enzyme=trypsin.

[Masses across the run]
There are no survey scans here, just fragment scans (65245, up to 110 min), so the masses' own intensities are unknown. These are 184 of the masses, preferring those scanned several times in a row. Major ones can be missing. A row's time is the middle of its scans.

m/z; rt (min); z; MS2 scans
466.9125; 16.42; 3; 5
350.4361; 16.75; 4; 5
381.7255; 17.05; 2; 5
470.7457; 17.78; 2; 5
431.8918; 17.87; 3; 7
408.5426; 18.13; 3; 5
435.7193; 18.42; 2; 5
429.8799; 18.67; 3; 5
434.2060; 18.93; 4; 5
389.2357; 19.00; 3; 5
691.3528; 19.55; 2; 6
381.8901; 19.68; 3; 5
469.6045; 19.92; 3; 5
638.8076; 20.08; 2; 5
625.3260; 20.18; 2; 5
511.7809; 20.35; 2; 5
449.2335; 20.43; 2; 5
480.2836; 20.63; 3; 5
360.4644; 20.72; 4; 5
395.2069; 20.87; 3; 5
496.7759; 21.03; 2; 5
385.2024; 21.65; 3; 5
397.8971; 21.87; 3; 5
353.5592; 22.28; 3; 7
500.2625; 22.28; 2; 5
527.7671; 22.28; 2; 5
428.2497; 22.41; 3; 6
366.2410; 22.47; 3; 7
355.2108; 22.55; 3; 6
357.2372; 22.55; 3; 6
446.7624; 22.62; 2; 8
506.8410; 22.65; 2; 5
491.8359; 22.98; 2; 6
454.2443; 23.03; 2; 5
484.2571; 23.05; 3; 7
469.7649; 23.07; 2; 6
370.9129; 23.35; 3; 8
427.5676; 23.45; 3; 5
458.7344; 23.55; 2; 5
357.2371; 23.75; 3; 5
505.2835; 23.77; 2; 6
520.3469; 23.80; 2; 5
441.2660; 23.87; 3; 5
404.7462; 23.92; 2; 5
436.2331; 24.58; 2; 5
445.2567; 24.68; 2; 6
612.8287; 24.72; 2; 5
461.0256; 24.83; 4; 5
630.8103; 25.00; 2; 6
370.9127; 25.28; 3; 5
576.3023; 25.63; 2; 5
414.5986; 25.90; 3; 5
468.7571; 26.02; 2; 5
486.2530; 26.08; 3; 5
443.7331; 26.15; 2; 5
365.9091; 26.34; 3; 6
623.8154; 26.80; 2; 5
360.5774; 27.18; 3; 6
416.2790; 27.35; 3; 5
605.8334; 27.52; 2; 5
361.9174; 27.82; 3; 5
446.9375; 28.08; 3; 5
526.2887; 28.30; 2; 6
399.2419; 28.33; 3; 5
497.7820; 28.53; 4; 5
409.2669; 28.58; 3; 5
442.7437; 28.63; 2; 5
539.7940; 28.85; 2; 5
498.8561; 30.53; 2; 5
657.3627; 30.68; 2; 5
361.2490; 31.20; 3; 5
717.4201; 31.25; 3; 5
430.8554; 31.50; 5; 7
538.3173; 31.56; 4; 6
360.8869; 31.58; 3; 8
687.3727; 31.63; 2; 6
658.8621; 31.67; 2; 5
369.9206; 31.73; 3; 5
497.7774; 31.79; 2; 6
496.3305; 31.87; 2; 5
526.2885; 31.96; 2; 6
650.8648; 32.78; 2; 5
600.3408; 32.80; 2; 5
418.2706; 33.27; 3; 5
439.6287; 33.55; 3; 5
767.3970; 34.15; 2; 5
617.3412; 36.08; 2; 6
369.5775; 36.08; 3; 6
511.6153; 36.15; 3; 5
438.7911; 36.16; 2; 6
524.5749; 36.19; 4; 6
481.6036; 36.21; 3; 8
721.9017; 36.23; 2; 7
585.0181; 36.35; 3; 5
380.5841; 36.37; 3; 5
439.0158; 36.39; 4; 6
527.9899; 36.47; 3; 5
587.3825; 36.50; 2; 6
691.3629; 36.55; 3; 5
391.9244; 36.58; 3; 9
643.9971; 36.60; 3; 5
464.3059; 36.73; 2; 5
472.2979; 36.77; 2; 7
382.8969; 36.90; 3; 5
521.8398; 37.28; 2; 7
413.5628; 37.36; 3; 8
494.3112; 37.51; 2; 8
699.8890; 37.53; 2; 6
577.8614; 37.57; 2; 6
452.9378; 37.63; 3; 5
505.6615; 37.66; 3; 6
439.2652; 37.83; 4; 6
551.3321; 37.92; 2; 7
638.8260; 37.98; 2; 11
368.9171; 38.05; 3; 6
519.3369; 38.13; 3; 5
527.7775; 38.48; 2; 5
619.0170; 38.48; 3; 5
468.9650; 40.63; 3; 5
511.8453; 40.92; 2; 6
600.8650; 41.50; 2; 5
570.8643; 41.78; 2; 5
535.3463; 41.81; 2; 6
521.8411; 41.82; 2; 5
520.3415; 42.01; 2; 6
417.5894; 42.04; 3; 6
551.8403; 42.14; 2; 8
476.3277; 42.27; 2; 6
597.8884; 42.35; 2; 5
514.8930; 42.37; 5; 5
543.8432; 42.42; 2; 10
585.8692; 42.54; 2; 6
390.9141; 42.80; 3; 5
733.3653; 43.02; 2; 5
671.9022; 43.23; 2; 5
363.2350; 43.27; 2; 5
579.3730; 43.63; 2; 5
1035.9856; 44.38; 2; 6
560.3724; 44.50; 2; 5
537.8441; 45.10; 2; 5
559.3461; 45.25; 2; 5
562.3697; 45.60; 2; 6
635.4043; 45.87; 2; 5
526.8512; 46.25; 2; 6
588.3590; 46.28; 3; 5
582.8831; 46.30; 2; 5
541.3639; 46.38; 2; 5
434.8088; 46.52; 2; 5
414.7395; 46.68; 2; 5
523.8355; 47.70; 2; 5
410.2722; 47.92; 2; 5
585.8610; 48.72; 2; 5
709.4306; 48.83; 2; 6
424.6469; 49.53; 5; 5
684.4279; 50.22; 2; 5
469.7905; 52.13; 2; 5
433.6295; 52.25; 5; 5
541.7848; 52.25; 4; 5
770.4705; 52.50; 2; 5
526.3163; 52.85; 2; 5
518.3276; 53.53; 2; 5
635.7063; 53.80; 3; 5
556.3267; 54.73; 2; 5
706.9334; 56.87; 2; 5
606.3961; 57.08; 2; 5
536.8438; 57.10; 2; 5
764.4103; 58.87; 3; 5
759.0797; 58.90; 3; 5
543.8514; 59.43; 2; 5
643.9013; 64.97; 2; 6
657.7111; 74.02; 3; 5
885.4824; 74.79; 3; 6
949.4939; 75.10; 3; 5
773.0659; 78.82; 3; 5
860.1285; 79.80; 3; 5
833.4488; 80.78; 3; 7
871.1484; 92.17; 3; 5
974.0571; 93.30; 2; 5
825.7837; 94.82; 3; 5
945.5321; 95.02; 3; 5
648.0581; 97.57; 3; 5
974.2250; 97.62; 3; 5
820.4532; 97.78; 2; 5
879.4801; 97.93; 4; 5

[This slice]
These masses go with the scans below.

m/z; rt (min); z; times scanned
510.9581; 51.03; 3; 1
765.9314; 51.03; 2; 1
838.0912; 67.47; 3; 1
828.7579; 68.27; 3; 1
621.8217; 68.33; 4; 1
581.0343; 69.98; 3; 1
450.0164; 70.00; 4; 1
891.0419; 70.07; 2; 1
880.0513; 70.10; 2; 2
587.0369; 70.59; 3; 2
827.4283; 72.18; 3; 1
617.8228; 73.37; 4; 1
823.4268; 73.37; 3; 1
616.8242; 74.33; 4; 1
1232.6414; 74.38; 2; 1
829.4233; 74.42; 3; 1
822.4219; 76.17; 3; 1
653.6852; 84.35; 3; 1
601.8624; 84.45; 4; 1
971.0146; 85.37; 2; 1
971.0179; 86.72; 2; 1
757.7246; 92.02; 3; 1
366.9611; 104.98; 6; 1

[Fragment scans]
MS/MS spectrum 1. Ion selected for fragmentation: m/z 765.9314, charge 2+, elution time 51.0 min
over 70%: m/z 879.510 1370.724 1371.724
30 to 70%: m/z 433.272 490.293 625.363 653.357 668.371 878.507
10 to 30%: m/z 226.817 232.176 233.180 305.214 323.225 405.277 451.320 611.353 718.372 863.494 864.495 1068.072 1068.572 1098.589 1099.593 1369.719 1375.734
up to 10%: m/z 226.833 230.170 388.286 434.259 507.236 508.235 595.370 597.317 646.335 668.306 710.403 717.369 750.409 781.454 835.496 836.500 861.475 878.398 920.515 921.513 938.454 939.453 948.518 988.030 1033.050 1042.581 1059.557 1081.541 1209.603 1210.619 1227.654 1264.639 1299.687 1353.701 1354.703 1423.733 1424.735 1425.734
Interpreted peaks:
- y(1), 451.320
- y(2), 611.353
- y(3), 668.371
- y(4), 781.454
- y(5), 878.507
- y(7), 1098.589
- b(1), 433.272
- b(2), 490.293
- b(3), 653.357
- b(4), 750.409
- b(5), 863.494
- b(6), 920.515
- y(5)-NH3, 861.475
- a(1), 405.277
- a(3), 625.363
- a(5), 835.496
- cleaved tag, 305.214
Top candidate: [+304.2071]-QGYPIGC[+57.0215]K[+304.2071] (prob. 99%)

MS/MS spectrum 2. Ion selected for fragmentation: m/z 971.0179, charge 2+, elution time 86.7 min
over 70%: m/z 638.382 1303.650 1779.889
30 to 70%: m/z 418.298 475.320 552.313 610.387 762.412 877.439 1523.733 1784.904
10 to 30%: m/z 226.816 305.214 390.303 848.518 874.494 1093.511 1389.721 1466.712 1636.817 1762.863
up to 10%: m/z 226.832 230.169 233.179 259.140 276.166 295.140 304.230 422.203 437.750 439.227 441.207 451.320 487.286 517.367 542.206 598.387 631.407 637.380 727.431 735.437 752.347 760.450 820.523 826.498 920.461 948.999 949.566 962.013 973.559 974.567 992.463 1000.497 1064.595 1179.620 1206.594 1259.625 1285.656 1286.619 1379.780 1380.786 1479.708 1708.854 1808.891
Interpreted peaks:
- y(2), 276.166
- y(3), 439.227
- y(4), 552.313
- y(6), 762.412
- y(7), 877.439
- y(8), 992.463
- y(9), 1093.511
- y(10), 1206.594
- y(11), 1303.650
- y(12), 1466.712
- y(13), 1523.733
- b(1), 418.298
- b(2), 475.320
- b(3), 638.382
- b(4), 735.437
- b(5), 848.518
- b(6), 949.566
- b(7), 1064.595
- b(8), 1179.620
- b(10), 1389.721
- y(2)-NH3, 259.140
- y(3)-NH3, 422.203
- y(11)-NH3, 1286.619
- a(1), 390.303
- a(3), 610.387
- a(5), 820.523
- parent-H2O++, 962.013
- cleaved tag, 305.214
Top candidate: [+304.2071]-LGYPITDDLD[-18.0106]IYTR (prob. 90%)

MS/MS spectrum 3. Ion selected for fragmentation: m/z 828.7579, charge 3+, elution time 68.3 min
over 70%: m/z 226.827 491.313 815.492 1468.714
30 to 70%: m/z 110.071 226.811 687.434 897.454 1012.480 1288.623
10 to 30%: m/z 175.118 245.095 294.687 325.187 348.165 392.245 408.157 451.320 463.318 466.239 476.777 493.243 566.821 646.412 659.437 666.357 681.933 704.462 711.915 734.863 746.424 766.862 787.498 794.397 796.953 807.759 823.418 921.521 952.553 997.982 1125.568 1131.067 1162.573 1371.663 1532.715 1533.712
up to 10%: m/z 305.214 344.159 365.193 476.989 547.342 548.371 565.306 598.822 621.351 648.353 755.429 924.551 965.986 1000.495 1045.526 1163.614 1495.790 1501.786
Interpreted peaks:
- y(1), 175.118
- y(2), 365.193
- y(3), 466.239
- y(4), 565.306
- y(7), 897.454
- y(8), 1012.480
- y(9), 1125.568
- y(10), 1288.623
- y(12), 1532.715
- y(12)++, 766.862
- b(1), 392.245
- b(2), 491.313
- b(4), 687.434
- b(5), 815.492
- b(6), 952.553
- b(6)++, 476.777
- b(8)++, 598.822
- y(2)-NH3, 348.165
- y(11)-CH4SO, 1371.663
- y(12)-CH4SO, 1468.714
- y(12)-CH4SO++, 734.863
- a(2), 463.318
- a(4), 659.437
- a(5), 787.498
- a(6), 924.551
- internal PM[+15.9949], 245.095
- internal PVQ, 325.187
- internal PM[+15.9949]Y, 408.157
- imm(H), 110.071
- cleaved tag, 305.214
- y(12) M+1, 1533.712
Top candidate: [+304.2071]-SVPVQHPM[+15.9949]YIDGQFVTW[+3.9949]R (prob. 85%); alternatively anything else (prob. 15%)

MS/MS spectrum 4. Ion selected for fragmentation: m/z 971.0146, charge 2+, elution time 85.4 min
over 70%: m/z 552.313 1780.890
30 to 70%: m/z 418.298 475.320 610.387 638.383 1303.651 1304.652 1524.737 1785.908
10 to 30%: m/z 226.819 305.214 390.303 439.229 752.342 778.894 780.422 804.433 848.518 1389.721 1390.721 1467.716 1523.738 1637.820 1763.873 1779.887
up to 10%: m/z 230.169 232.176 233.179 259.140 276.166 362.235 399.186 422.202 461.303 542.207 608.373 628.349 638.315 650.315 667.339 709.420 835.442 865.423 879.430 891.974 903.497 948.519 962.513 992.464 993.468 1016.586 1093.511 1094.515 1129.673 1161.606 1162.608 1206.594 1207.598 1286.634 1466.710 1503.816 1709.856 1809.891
Interpreted peaks:
- y(2), 276.166
- y(3), 439.229
- y(4), 552.313
- y(5), 667.339
- y(6), 780.422
- y(8), 992.464
- y(9), 1093.511
- y(10), 1206.594
- y(11), 1303.651
- y(12), 1466.710
- y(13), 1523.738
- b(1), 418.298
- b(2), 475.320
- b(3), 638.383
- b(5), 848.518
- b(8), 1161.606
- b(10), 1389.721
- y(2)-NH3, 259.140
- y(3)-NH3, 422.202
- y(5)-NH3, 650.315
- y(11)-NH3, 1286.634
- a(1), 390.303
- a(3), 610.387
- parent-NH3++, 962.513
- cleaved tag, 305.214
- y(8) M+1, 993.468
- b(8) M+1, 1162.608
- y(10) M+1, 1207.598
- b(10) M+1, 1390.721
Top candidate: [+304.2071]-LGYPITDD[-18.0106]LDIYTR (prob. 45%); alternatively [+304.2071]-LGYPITD[-18.0106]DLDIYTR (prob. 35%); alternatively [+304.2071]-LGYPIT[-18.0106]DDLDIYTR (prob. 5%)

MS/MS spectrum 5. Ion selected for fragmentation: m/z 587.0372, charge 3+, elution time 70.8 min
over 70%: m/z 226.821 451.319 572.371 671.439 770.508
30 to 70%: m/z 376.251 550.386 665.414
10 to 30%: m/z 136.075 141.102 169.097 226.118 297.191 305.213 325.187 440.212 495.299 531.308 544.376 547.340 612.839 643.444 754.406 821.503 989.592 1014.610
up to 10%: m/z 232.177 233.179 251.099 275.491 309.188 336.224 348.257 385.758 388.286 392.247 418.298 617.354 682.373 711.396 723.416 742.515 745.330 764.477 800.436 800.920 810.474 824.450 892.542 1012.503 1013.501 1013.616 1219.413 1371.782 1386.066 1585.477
Interpreted peaks:
- y(1), 451.319
- y(2), 550.386
- y(3), 665.414
- y(4), 764.477
- y(5), 821.503
- y(6), 892.542
- y(7), 989.592
- y(7)++, 495.299
- b(1), 376.251
- b(3), 572.371
- b(4), 671.439
- b(5), 770.508
- a(1), 348.257
- a(3), 544.376
- a(4), 643.444
- a(5), 742.515
- internal PA-CO, 141.102
- internal PA, 169.097
- internal PAG, 226.118
- internal VPAG, 325.187
- internal PAGVD, 440.212
- cleaved tag, 305.213
Top candidate: [+304.2071]-APVVVPAGVDVK[+304.2071] (prob. 99%)

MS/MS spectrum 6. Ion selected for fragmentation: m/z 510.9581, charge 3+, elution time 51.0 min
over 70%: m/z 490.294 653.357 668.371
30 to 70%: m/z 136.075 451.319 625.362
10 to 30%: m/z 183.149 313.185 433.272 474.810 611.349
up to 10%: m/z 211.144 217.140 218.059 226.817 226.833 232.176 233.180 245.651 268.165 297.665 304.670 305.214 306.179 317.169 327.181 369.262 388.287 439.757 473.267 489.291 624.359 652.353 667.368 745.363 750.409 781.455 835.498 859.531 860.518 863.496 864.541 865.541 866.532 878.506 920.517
The same neutral mass as scan 1, in a different charge state and at about the same time. Recurring here: scan 1's b(4), b(5), b(6), y(1), y(2), y(3), y(4) and y(5).
Interpreted peaks:
- y(1), 451.319
- y(2), 611.349
- y(2)++, 306.179
- y(3), 668.371
- y(4), 781.455
- y(5), 878.506
- y(5)++, 439.757
- b(1), 433.272
- b(2), 490.294
- b(3), 653.357
- b(4), 750.409
- b(5), 863.496
- b(6), 920.517
- y(2)-NH3++, 297.665
- b(2)-NH3, 473.267
- a(3), 625.362
- a(5), 835.498
- internal PI-CO, 183.149
- internal PI, 211.144
- internal GC[+57.0215], 218.059
- internal PIG, 268.165
- imm(Y), 136.075
- cleaved tag, 305.214
Top candidate: [+304.2071]-QGYPIGC[+57.0215]K[+304.2071] (prob. 99%)

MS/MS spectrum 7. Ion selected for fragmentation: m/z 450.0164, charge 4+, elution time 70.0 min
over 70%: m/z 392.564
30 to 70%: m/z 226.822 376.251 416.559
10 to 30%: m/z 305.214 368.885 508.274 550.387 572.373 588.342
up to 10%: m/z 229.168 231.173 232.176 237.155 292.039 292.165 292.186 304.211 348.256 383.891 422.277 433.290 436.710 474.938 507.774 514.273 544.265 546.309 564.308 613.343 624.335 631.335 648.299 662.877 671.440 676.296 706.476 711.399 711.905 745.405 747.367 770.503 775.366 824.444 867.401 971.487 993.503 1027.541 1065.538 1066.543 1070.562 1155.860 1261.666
Compared with scan 5, the neutral mass is about 37.95 Da heavier. The peaks in common include that scan's b(1), b(3), b(4), b(5) and y(2). Shifted by that mass, divided by the ion's charge: scan 5's y(7) to 1027.541, y(7)++ to 514.273.
Interpreted peaks:
- y(2), 550.387
- y(7), 1027.541
- y(7)++, 514.273
- y(9)++, 613.343
- y(10)++, 662.877
- y(11)++, 711.399
- b(1), 376.251
- b(3), 572.373
- b(4), 671.440
- b(5), 770.503
- a(1), 348.256
- cleaved tag, 305.214
- y(11)++ M+1, 711.905
Top candidate: [+304.2071]-APVVVPAGVDVK[+304.2071] and a calcium ion in place of two protons (+37.947 Da), position not fixed by the fragments (prob. 90%)

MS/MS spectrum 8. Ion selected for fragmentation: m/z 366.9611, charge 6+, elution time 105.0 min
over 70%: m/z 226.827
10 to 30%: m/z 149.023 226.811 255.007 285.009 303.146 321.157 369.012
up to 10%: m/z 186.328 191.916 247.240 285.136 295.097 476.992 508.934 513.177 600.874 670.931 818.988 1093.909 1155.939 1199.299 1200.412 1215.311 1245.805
Interpreted peaks: none made
Top candidate: not identified

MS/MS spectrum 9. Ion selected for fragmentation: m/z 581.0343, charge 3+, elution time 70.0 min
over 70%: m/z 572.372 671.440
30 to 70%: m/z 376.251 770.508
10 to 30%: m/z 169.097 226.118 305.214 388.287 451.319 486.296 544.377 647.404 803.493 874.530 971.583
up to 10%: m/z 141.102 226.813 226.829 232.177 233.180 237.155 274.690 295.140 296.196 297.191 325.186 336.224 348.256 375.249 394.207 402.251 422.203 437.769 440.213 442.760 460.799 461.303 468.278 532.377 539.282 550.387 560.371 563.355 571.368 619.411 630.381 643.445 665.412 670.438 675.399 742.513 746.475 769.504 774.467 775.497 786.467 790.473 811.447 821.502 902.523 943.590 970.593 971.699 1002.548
Interpreted peaks: none made
Top candidate: unassigned

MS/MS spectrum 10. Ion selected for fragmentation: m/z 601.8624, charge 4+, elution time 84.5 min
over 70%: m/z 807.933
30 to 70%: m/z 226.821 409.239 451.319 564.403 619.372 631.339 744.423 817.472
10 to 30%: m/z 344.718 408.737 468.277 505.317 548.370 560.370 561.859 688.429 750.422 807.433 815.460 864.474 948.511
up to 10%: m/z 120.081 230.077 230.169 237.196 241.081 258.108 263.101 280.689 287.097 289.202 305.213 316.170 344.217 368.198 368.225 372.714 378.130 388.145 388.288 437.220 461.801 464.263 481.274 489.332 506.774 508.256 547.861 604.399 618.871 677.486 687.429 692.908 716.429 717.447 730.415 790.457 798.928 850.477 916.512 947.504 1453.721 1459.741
Interpreted peaks:
- y(1), 451.319
- y(2), 564.403
- y(3), 677.486
- b(3)++, 461.801
- b(4)++, 505.317
- b(5)++, 561.859
- b(6)++, 619.372
- b(7)++, 692.908
- b(8)++, 750.422
- b(9)++, 807.933
- b(10)++, 864.474
- internal DF, 263.101
- internal DFD, 378.130
- imm(F), 120.081
- cleaved tag, 305.213
Top candidate: [+304.2071]-K[+304.2071]ANSLDFDDLLLK[+304.2071] (prob. 99%)

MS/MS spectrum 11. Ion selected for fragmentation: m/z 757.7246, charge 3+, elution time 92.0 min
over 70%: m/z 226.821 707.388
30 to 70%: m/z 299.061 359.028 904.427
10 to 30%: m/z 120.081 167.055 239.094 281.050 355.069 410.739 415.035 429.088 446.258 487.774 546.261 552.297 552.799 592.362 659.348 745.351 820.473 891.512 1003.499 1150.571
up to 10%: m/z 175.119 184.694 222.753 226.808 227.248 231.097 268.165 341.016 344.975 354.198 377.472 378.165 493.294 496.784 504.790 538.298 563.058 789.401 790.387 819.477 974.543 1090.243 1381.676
Interpreted peaks:
- y(1), 175.119
- y(4), 546.261
- y(5), 659.348
- y(6), 790.387
- y(7), 904.427
- y(8), 1003.499
- y(9), 1150.571
- b(2), 493.294
- b(3), 592.362
- b(4), 707.388
- b(5), 820.473
- b(6), 891.512
- b(7)-H2O, 974.543
- internal TEF, 378.165
- imm(F), 120.081
Top candidate: [+304.2071]-STVDLATEFVNMIQNQ[+0.9840]R (prob. 55%); alternatively [+304.2071]-STVDLATEFVNMIQ[+0.9840]NQR (prob. 35%); alternatively [+304.2071]-STVDLATEFVNMIQN[+0.9840]QR (prob. 10%)

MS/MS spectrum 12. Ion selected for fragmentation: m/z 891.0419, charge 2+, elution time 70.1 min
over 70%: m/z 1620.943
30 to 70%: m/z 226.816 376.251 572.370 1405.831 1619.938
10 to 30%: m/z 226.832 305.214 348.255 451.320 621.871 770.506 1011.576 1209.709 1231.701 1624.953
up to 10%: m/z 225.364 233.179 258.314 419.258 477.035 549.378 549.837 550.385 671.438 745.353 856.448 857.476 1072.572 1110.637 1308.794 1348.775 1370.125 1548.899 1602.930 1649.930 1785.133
Relative to scan 5, the neutral mass is about 21.98 Da heavier. The peaks in common include scan 5's b(1), b(3), b(4), b(5), y(1) and y(2). Moved by the same mass: scan 5's y(7) to 1011.576.
Interpreted peaks:
- y(1), 451.320
- y(2), 550.385
- y(7), 1011.576
- y(8), 1110.637
- y(9), 1209.709
- y(10), 1308.794
- y(11), 1405.831
- b(1), 376.251
- b(3), 572.370
- b(4), 671.438
- b(5), 770.506
- b(10), 1231.701
- a(1), 348.255
- cleaved tag, 305.214
Top candidate: [+304.2071]-APVVVPAGVDVK[+304.2071] with a sodium ion in place of a proton (+21.982 Da); the site is not settled (prob. 90%)

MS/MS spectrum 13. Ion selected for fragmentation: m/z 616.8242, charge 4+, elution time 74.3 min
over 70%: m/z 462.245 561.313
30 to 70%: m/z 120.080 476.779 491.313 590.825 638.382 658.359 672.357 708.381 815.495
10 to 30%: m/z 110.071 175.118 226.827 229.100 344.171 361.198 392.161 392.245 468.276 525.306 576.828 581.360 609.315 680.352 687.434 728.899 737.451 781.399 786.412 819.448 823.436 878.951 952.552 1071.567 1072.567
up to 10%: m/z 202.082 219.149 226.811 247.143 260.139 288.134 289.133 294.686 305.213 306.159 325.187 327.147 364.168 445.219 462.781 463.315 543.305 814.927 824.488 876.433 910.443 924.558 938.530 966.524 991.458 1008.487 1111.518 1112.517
Compared with scan 3, the neutral mass is about 19.98 Da lighter. Shared peaks include that scan's b(1), b(2), b(4), b(5), b(6), b(6)++ and y(1).
Interpreted peaks:
- y(1), 175.118
- y(2), 361.198
- y(3), 462.245
- y(4), 561.313
- y(5), 708.381
- y(8), 1008.487
- b(1), 392.245
- b(2), 491.313
- b(4), 687.434
- b(5), 815.495
- b(6), 952.552
- b(6)++, 476.779
- b(7)++, 525.306
- b(8)++, 590.825
- b(9)++, 672.357
- b(10)++, 728.899
- b(11)++, 786.412
- b(12)++, 814.927
- b(13)++, 878.951
- y(2)-NH3, 344.171
- y(3)-NH3, 445.219
- y(4)-H2O, 543.305
- y(7)-NH3, 876.433
- y(8)-NH3, 991.458
- a(2), 463.315
- a(6), 924.558
- internal FV-CO, 219.149
- internal PM, 229.100
- internal FV, 247.143
- internal TW-CO, 260.139
- internal TW, 288.134
- internal PVQ, 325.187
- internal PMY, 392.161
- imm(H), 110.071
- imm(F), 120.080
- cleaved tag, 305.213
Top candidate: [+304.2071]-SVPVQHPMYIDGQFVTWR (prob. 99%)
Likely also present: [+304.2071]-YIGVSNETAFGVMR (3+), giving y(2) 306.159, b(2) 581.360, y(5) 609.315, b(3) 638.382, y(6) 680.352, b(4) 737.451, y(7) 781.399, y(8) 910.443, b(6) 938.530, y(10) 1111.518

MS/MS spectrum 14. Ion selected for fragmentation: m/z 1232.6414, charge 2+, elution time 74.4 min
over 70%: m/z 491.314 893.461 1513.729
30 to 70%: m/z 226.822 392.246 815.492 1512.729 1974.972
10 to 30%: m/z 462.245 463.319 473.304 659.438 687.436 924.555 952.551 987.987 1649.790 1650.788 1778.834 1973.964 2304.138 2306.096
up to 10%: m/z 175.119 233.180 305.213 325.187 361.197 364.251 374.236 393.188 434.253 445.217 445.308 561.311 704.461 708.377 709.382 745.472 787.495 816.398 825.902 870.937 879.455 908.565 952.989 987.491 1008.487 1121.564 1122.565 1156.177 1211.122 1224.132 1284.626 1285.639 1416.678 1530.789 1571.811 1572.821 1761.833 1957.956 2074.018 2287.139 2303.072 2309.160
The same neutral mass as scan 13, in a different charge state and at about the same time. Shared peaks include that scan's b(5), b(6), y(1), y(2), y(3), y(4), y(5) and y(8).
Interpreted peaks:
- y(1), 175.119
- y(2), 361.197
- y(3), 462.245
- y(4), 561.311
- y(5), 708.377
- y(7), 893.461
- y(8), 1008.487
- y(9), 1121.564
- y(10), 1284.626
- y(12), 1512.729
- y(13), 1649.790
- y(16), 1973.964
- y(16)++, 987.491
- b(1), 392.246
- b(2), 491.314
- b(4), 687.436
- b(5), 815.492
- b(6), 952.551
- b(11), 1571.811
- y(3)-NH3, 445.217
- y(13)-H2O++, 816.398
- b(2)-H2O, 473.304
- a(1), 364.251
- a(2), 463.319
- a(4), 659.438
- a(5), 787.495
- a(6), 924.555
- parent-NH3++, 1224.132
- internal PVQ, 325.187
- cleaved tag, 305.213
- y(16)++ M+1, 987.987
- y(9) M+1, 1122.565
- y(10) M+1, 1285.639
- y(12) M+1, 1513.729
- b(11) M+1, 1572.821
Top candidate: [+304.2071]-SVPVQHPMYIDGQFVTWR (prob. 99%)

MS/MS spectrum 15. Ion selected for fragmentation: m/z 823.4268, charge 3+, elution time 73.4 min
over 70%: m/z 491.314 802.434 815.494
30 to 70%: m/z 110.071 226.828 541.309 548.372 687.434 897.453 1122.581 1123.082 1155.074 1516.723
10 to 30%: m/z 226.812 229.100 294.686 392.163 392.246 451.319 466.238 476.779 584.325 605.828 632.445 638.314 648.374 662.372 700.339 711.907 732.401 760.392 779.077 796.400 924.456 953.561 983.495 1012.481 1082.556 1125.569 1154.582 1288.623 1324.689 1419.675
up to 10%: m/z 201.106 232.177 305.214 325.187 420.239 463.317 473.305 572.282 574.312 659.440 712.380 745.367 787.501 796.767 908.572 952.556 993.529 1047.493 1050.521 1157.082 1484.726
Relative to scan 14, the neutral mass is about 3.99 Da heavier. Shared peaks include scan 14's b(1), b(2), b(4), b(5) and b(6). Shifted by that mass: that scan's y(3) to 466.238, y(5) to 712.380, y(7) to 897.453, y(8) to 1012.481, y(9) to 1125.569.
Interpreted peaks:
- y(3), 466.238
- y(5), 712.380
- y(7), 897.453
- y(8), 1012.481
- y(9), 1125.569
- y(10), 1288.623
- y(11), 1419.675
- y(12), 1516.723
- b(1), 392.246
- b(2), 491.314
- b(4), 687.434
- b(5), 815.494
- b(6), 952.556
- b(6)++, 476.779
- b(2)-H2O, 473.305
- a(2), 463.317
- a(4), 659.440
- a(5), 787.501
- internal PVQ, 325.187
- internal PMY, 392.163
- imm(H), 110.071
- cleaved tag, 305.214
Top candidate: [+304.2071]-SVPVQHPMYIDGQFVTW[+3.9949]R (prob. 85%); alternatively anything else (prob. 15%)

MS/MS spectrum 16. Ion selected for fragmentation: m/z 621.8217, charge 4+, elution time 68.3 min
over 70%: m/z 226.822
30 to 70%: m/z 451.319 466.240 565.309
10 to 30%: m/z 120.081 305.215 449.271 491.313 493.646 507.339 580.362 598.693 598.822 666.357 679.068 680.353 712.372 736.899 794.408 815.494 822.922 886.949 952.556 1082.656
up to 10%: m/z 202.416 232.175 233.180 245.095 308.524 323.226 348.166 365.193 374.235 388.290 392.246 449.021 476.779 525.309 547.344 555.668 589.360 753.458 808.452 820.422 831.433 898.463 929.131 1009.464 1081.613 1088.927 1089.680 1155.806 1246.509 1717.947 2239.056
The same neutral mass as scan 3, in a different charge state and at about the same time. Recurring here: that scan's b(2), b(5), b(6), b(6)++, b(8)++, y(2), y(3) and y(4).
Interpreted peaks:
- y(2), 365.193
- y(3), 466.240
- y(4), 565.309
- y(5), 712.372
- b(1), 392.246
- b(2), 491.313
- b(5), 815.494
- b(6), 952.556
- b(6)++, 476.779
- b(7)++, 525.309
- b(8)++, 598.822
- b(9)++, 680.353
- b(10)++, 736.899
- b(11)++, 794.408
- b(12)++, 822.922
- b(13)++, 886.949
- y(2)-NH3, 348.166
- imm(F), 120.081
- cleaved tag, 305.215
Top candidate: [+304.2071]-SVPVQHPM[+15.9949]YIDGQFVTW[+3.9949]R (prob. 85%); alternatively anything else (prob. 15%)

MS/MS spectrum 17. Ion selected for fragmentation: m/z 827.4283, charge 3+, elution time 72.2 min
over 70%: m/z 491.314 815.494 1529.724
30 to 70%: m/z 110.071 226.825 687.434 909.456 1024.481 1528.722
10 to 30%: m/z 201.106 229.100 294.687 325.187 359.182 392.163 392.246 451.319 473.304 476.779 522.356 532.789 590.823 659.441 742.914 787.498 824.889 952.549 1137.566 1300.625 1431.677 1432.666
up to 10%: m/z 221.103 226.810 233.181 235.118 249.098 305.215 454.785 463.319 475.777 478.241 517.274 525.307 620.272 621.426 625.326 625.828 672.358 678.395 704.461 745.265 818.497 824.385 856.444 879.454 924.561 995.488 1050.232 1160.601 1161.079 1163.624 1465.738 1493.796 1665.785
Against scan 3, the neutral mass is about 3.99 Da lighter. Recurring here: scan 3's b(1), b(2), b(4), b(5), b(6) and b(6)++. Shifted by that mass: scan 3's y(12) to 1528.722.
Interpreted peaks:
- y(3), 478.241
- y(7), 909.456
- y(8), 1024.481
- y(9), 1137.566
- y(10), 1300.625
- y(11), 1431.677
- y(12), 1528.722
- y(13), 1665.785
- y(16)++, 995.488
- b(1), 392.246
- b(2), 491.314
- b(4), 687.434
- b(5), 815.494
- b(6), 952.549
- b(6)++, 476.779
- b(7)++, 525.307
- b(8)++, 590.823
- b(9)++, 672.358
- y(2)-H2O, 359.182
- y(13)-H2O++, 824.385
- y(13)-NH3++, 824.889
- b(2)-H2O, 473.304
- b(8)-NH3, 1163.624
- a(2), 463.319
- a(4), 659.441
- a(5), 787.498
- a(6), 924.561
- internal PM-CO, 201.106
- internal PM, 229.100
- internal HP, 235.118
- internal PVQ, 325.187
- internal PMY, 392.163
- internal PMYID, 620.272
- imm(H), 110.071
- cleaved tag, 305.215
- y(12) M+1, 1529.724
Top candidate: [+304.2071]-SVPVQHPMYIDGQFVTW[+15.9949]R (prob. 99%)

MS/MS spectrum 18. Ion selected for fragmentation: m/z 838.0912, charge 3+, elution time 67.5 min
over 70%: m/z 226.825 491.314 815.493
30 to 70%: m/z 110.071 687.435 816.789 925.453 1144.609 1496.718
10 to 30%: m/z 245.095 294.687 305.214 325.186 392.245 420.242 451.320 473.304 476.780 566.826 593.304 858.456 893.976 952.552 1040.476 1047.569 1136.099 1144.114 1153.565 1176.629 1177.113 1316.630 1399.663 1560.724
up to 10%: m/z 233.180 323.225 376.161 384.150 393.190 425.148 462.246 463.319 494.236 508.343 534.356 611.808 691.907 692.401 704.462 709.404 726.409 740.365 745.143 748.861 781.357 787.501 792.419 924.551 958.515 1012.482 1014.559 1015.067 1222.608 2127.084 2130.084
Compared with scan 17, the neutral mass is about 31.99 Da heavier. Shared peaks include scan 17's b(1), b(2), b(4), b(5), b(6) and b(6)++. Moved by the same mass: scan 17's y(12) to 1560.724.
Interpreted peaks:
- y(2), 393.190
- y(3), 494.236
- y(4), 593.304
- y(5), 740.365
- y(7), 925.453
- y(8), 1040.476
- y(9), 1153.565
- y(10), 1316.630
- y(12), 1560.724
- b(1), 392.245
- b(2), 491.314
- b(4), 687.435
- b(5), 815.493
- b(6), 952.552
- b(6)++, 476.780
- y(2)-NH3, 376.161
- y(11)-CH4SO, 1399.663
- y(12)-CH4SO, 1496.718
- b(2)-H2O, 473.304
- a(2), 463.319
- a(5), 787.501
- a(6), 924.551
- internal PM[+15.9949], 245.095
- internal PVQ, 325.186
- internal PVQH, 462.246
- imm(H), 110.071
- cleaved tag, 305.214
Top candidate: [+304.2071]-SVPVQHPM[+15.9949]YIDGQFVTW[+31.9898]R (prob. 80%); alternatively [+304.2071]-SVPVQHP[+15.9949]MYIDGQFVTW[+31.9898]R (prob. 5%)

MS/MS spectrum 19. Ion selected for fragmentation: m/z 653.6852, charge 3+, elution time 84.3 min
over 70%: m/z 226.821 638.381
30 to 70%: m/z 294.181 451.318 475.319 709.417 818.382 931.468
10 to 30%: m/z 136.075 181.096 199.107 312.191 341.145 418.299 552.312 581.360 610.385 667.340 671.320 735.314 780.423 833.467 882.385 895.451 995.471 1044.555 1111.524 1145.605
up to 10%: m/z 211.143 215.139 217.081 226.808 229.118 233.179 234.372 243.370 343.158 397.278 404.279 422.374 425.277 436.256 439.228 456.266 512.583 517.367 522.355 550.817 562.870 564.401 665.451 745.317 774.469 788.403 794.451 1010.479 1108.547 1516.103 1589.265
Relative to scan 2, the neutral mass is about 18.01 Da heavier. The peaks in common include scan 2's b(1), b(2), b(3), y(3) and y(4). Moved by the same mass: scan 2's y(6) to 780.423, y(7) to 895.451, y(8) to 1010.479, y(9) to 1111.524.
Interpreted peaks:
- y(3), 439.228
- y(4), 552.312
- y(5), 667.340
- y(6), 780.423
- y(7), 895.451
- y(8), 1010.479
- y(9), 1111.524
- b(1), 418.299
- b(2), 475.319
- b(3), 638.381
- a(3), 610.385
- internal PIT-H2O, 294.181
- internal PIT, 312.191
- imm(Y), 136.075
Top candidate: [+304.2071]-LGYPITDDLDIYTR (prob. 99%)

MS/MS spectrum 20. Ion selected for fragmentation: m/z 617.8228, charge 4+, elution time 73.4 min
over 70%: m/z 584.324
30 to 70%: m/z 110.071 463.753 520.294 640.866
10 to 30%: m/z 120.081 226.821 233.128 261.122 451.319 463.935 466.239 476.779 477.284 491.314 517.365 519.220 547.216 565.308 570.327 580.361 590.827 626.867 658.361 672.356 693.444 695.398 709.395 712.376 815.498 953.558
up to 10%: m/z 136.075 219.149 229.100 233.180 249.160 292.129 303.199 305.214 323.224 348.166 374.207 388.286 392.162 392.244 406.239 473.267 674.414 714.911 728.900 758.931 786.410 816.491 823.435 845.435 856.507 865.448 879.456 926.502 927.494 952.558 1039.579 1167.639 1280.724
The same neutral mass as scan 15, in a different charge state and at about the same time. The peaks in common include that scan's b(1), b(2), b(5), b(6), b(6)++, y(3) and y(5).
Interpreted peaks:
- y(3), 466.239
- y(4), 565.308
- y(5), 712.376
- b(1), 392.244
- b(2), 491.314
- b(5), 815.498
- b(6), 952.558
- b(6)++, 476.779
- b(8)++, 590.827
- b(9)++, 672.356
- b(10)++, 728.900
- b(11)++, 786.410
- y(2)-NH3, 348.166
- internal PMY, 392.162
- imm(H), 110.071
- imm(F), 120.081
- imm(Y), 136.075
- cleaved tag, 305.214
- b(6)++ M+1, 477.284
Top candidate: [+304.2071]-SVPVQHPMYIDGQFVTW[+3.9949]R (prob. 90%)

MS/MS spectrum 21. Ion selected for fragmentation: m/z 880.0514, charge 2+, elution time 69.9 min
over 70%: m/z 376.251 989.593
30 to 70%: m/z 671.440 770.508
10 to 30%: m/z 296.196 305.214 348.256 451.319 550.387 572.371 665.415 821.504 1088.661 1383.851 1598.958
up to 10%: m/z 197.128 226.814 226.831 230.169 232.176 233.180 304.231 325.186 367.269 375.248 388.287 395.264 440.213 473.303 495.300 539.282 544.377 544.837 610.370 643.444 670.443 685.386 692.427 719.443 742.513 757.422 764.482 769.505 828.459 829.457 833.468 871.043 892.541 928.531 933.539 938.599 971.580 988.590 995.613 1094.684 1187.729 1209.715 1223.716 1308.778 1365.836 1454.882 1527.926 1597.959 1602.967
The same neutral mass as scan 5, at another charge. Shared peaks include scan 5's y(1), y(2), y(3), y(4), y(5), y(6), y(7) and y(7)++.
Interpreted peaks:
- y(1), 451.319
- y(2), 550.387
- y(3), 665.415
- y(4), 764.482
- y(5), 821.504
- y(6), 892.541
- y(7), 989.593
- y(7)++, 495.300
- y(8), 1088.661
- y(8)++, 544.837
- y(9), 1187.729
- y(11), 1383.851
- y(11)++, 692.427
- b(1), 376.251
- b(2), 473.303
- b(3), 572.371
- b(4), 671.440
- b(5), 770.508
- b(7), 938.599
- b(8), 995.613
- b(9), 1094.684
- b(10), 1209.715
- b(11), 1308.778
- y(7)-H2O, 971.580
- y(11)-H2O, 1365.836
- a(1), 348.256
- a(3), 544.377
- a(4), 643.444
- a(5), 742.513
- parent-H2O++, 871.043
- internal PV, 197.128
- internal PVV, 296.196
- internal VPAG, 325.186
- internal PVVV, 395.264
- internal PAGVD, 440.213
- internal PAGVDV, 539.282
- cleaved tag, 305.214
Top candidate: [+304.2071]-APVVVPAGVDVK[+304.2071] (prob. 99%)

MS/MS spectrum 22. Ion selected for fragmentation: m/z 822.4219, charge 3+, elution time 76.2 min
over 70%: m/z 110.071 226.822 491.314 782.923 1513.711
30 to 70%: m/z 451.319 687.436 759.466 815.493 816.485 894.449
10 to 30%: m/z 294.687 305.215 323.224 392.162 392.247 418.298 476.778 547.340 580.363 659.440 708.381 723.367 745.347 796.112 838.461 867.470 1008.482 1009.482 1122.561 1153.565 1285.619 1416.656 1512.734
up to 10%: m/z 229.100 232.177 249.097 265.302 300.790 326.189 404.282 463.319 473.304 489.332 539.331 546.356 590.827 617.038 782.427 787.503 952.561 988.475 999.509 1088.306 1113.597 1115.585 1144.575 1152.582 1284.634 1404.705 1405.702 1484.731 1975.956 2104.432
Against scan 14, the neutral mass is about 0.98 Da heavier. The peaks in common include scan 14's b(1), b(2), b(4), b(5), b(6) and y(5). Moved by the same mass: scan 14's y(7) to 894.449, y(8) to 1009.482, y(9) to 1122.561, y(10) to 1285.619, y(12) to 1513.711.
Interpreted peaks:
- y(5), 708.381
- y(7), 894.449
- y(8), 1009.482
- y(9), 1122.561
- y(10), 1285.619
- y(11), 1416.656
- y(12), 1513.711
- b(1), 392.247
- b(2), 491.314
- b(4), 687.436
- b(5), 815.493
- b(6), 952.561
- b(6)++, 476.778
- b(8)++, 590.827
- b(2)-H2O, 473.304
- a(2), 463.319
- a(4), 659.440
- a(5), 787.503
- internal PM, 229.100
- internal PMY, 392.162
- imm(H), 110.071
- cleaved tag, 305.215
Top candidate: [+304.2071]-SVPVQHPMYIDGQ[+0.9840]FVTWR (prob. 98%)

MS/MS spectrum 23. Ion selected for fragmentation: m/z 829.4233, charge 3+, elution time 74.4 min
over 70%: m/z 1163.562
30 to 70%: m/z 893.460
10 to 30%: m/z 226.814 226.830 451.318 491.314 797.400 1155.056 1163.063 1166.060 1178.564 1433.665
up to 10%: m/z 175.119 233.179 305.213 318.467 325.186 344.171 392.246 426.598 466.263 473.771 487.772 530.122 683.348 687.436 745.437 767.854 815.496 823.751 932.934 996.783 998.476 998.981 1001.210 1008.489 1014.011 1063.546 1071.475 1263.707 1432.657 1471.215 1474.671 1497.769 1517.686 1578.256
Interpreted peaks: none made
Top candidate: not identified

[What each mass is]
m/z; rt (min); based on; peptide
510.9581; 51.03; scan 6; [+304.2071]-QGYPIGC[+57.0215]K[+304.2071]
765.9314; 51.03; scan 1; [+304.2071]-QGYPIGC[+57.0215]K[+304.2071]
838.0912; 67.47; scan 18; [+304.2071]-SVPVQHPM[+15.9949]YIDGQFVTW[+31.9898]R (site uncertain)
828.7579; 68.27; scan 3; [+304.2071]-SVPVQHPM[+15.9949]YIDGQFVTW[+3.9949]R
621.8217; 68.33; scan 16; [+304.2071]-SVPVQHPM[+15.9949]YIDGQFVTW[+3.9949]R
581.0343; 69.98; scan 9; unknown
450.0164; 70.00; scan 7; [+304.2071]-APVVVPAGVDVK[+304.2071] plus a calcium ion in place of two protons (+37.947 Da), site not determined
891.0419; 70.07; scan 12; [+304.2071]-APVVVPAGVDVK[+304.2071] with a sodium ion in place of a proton (+21.982 Da); the site is not settled
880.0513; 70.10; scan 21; [+304.2071]-APVVVPAGVDVK[+304.2071]
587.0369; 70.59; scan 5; [+304.2071]-APVVVPAGVDVK[+304.2071]
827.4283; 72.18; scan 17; [+304.2071]-SVPVQHPMYIDGQFVTW[+15.9949]R
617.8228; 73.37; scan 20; [+304.2071]-SVPVQHPMYIDGQFVTW[+3.9949]R
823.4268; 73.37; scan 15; [+304.2071]-SVPVQHPMYIDGQFVTW[+3.9949]R
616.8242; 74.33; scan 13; [+304.2071]-SVPVQHPMYIDGQFVTWR
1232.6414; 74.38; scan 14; [+304.2071]-SVPVQHPMYIDGQFVTWR
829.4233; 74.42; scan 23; unknown
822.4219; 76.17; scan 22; [+304.2071]-SVPVQHPMYIDGQ[+0.9840]FVTWR
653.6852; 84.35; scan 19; [+304.2071]-LGYPITDDLDIYTR
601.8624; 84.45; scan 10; [+304.2071]-K[+304.2071]ANSLDFDDLLLK[+304.2071]
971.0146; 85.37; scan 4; [+304.2071]-LGYPITDD[-18.0106]LDIYTR (site uncertain)
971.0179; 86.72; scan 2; [+304.2071]-LGYPITDDLD[-18.0106]IYTR
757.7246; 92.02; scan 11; [+304.2071]-STVDLATEFVNMIQNQ[+0.9840]R (site uncertain)
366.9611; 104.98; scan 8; unknown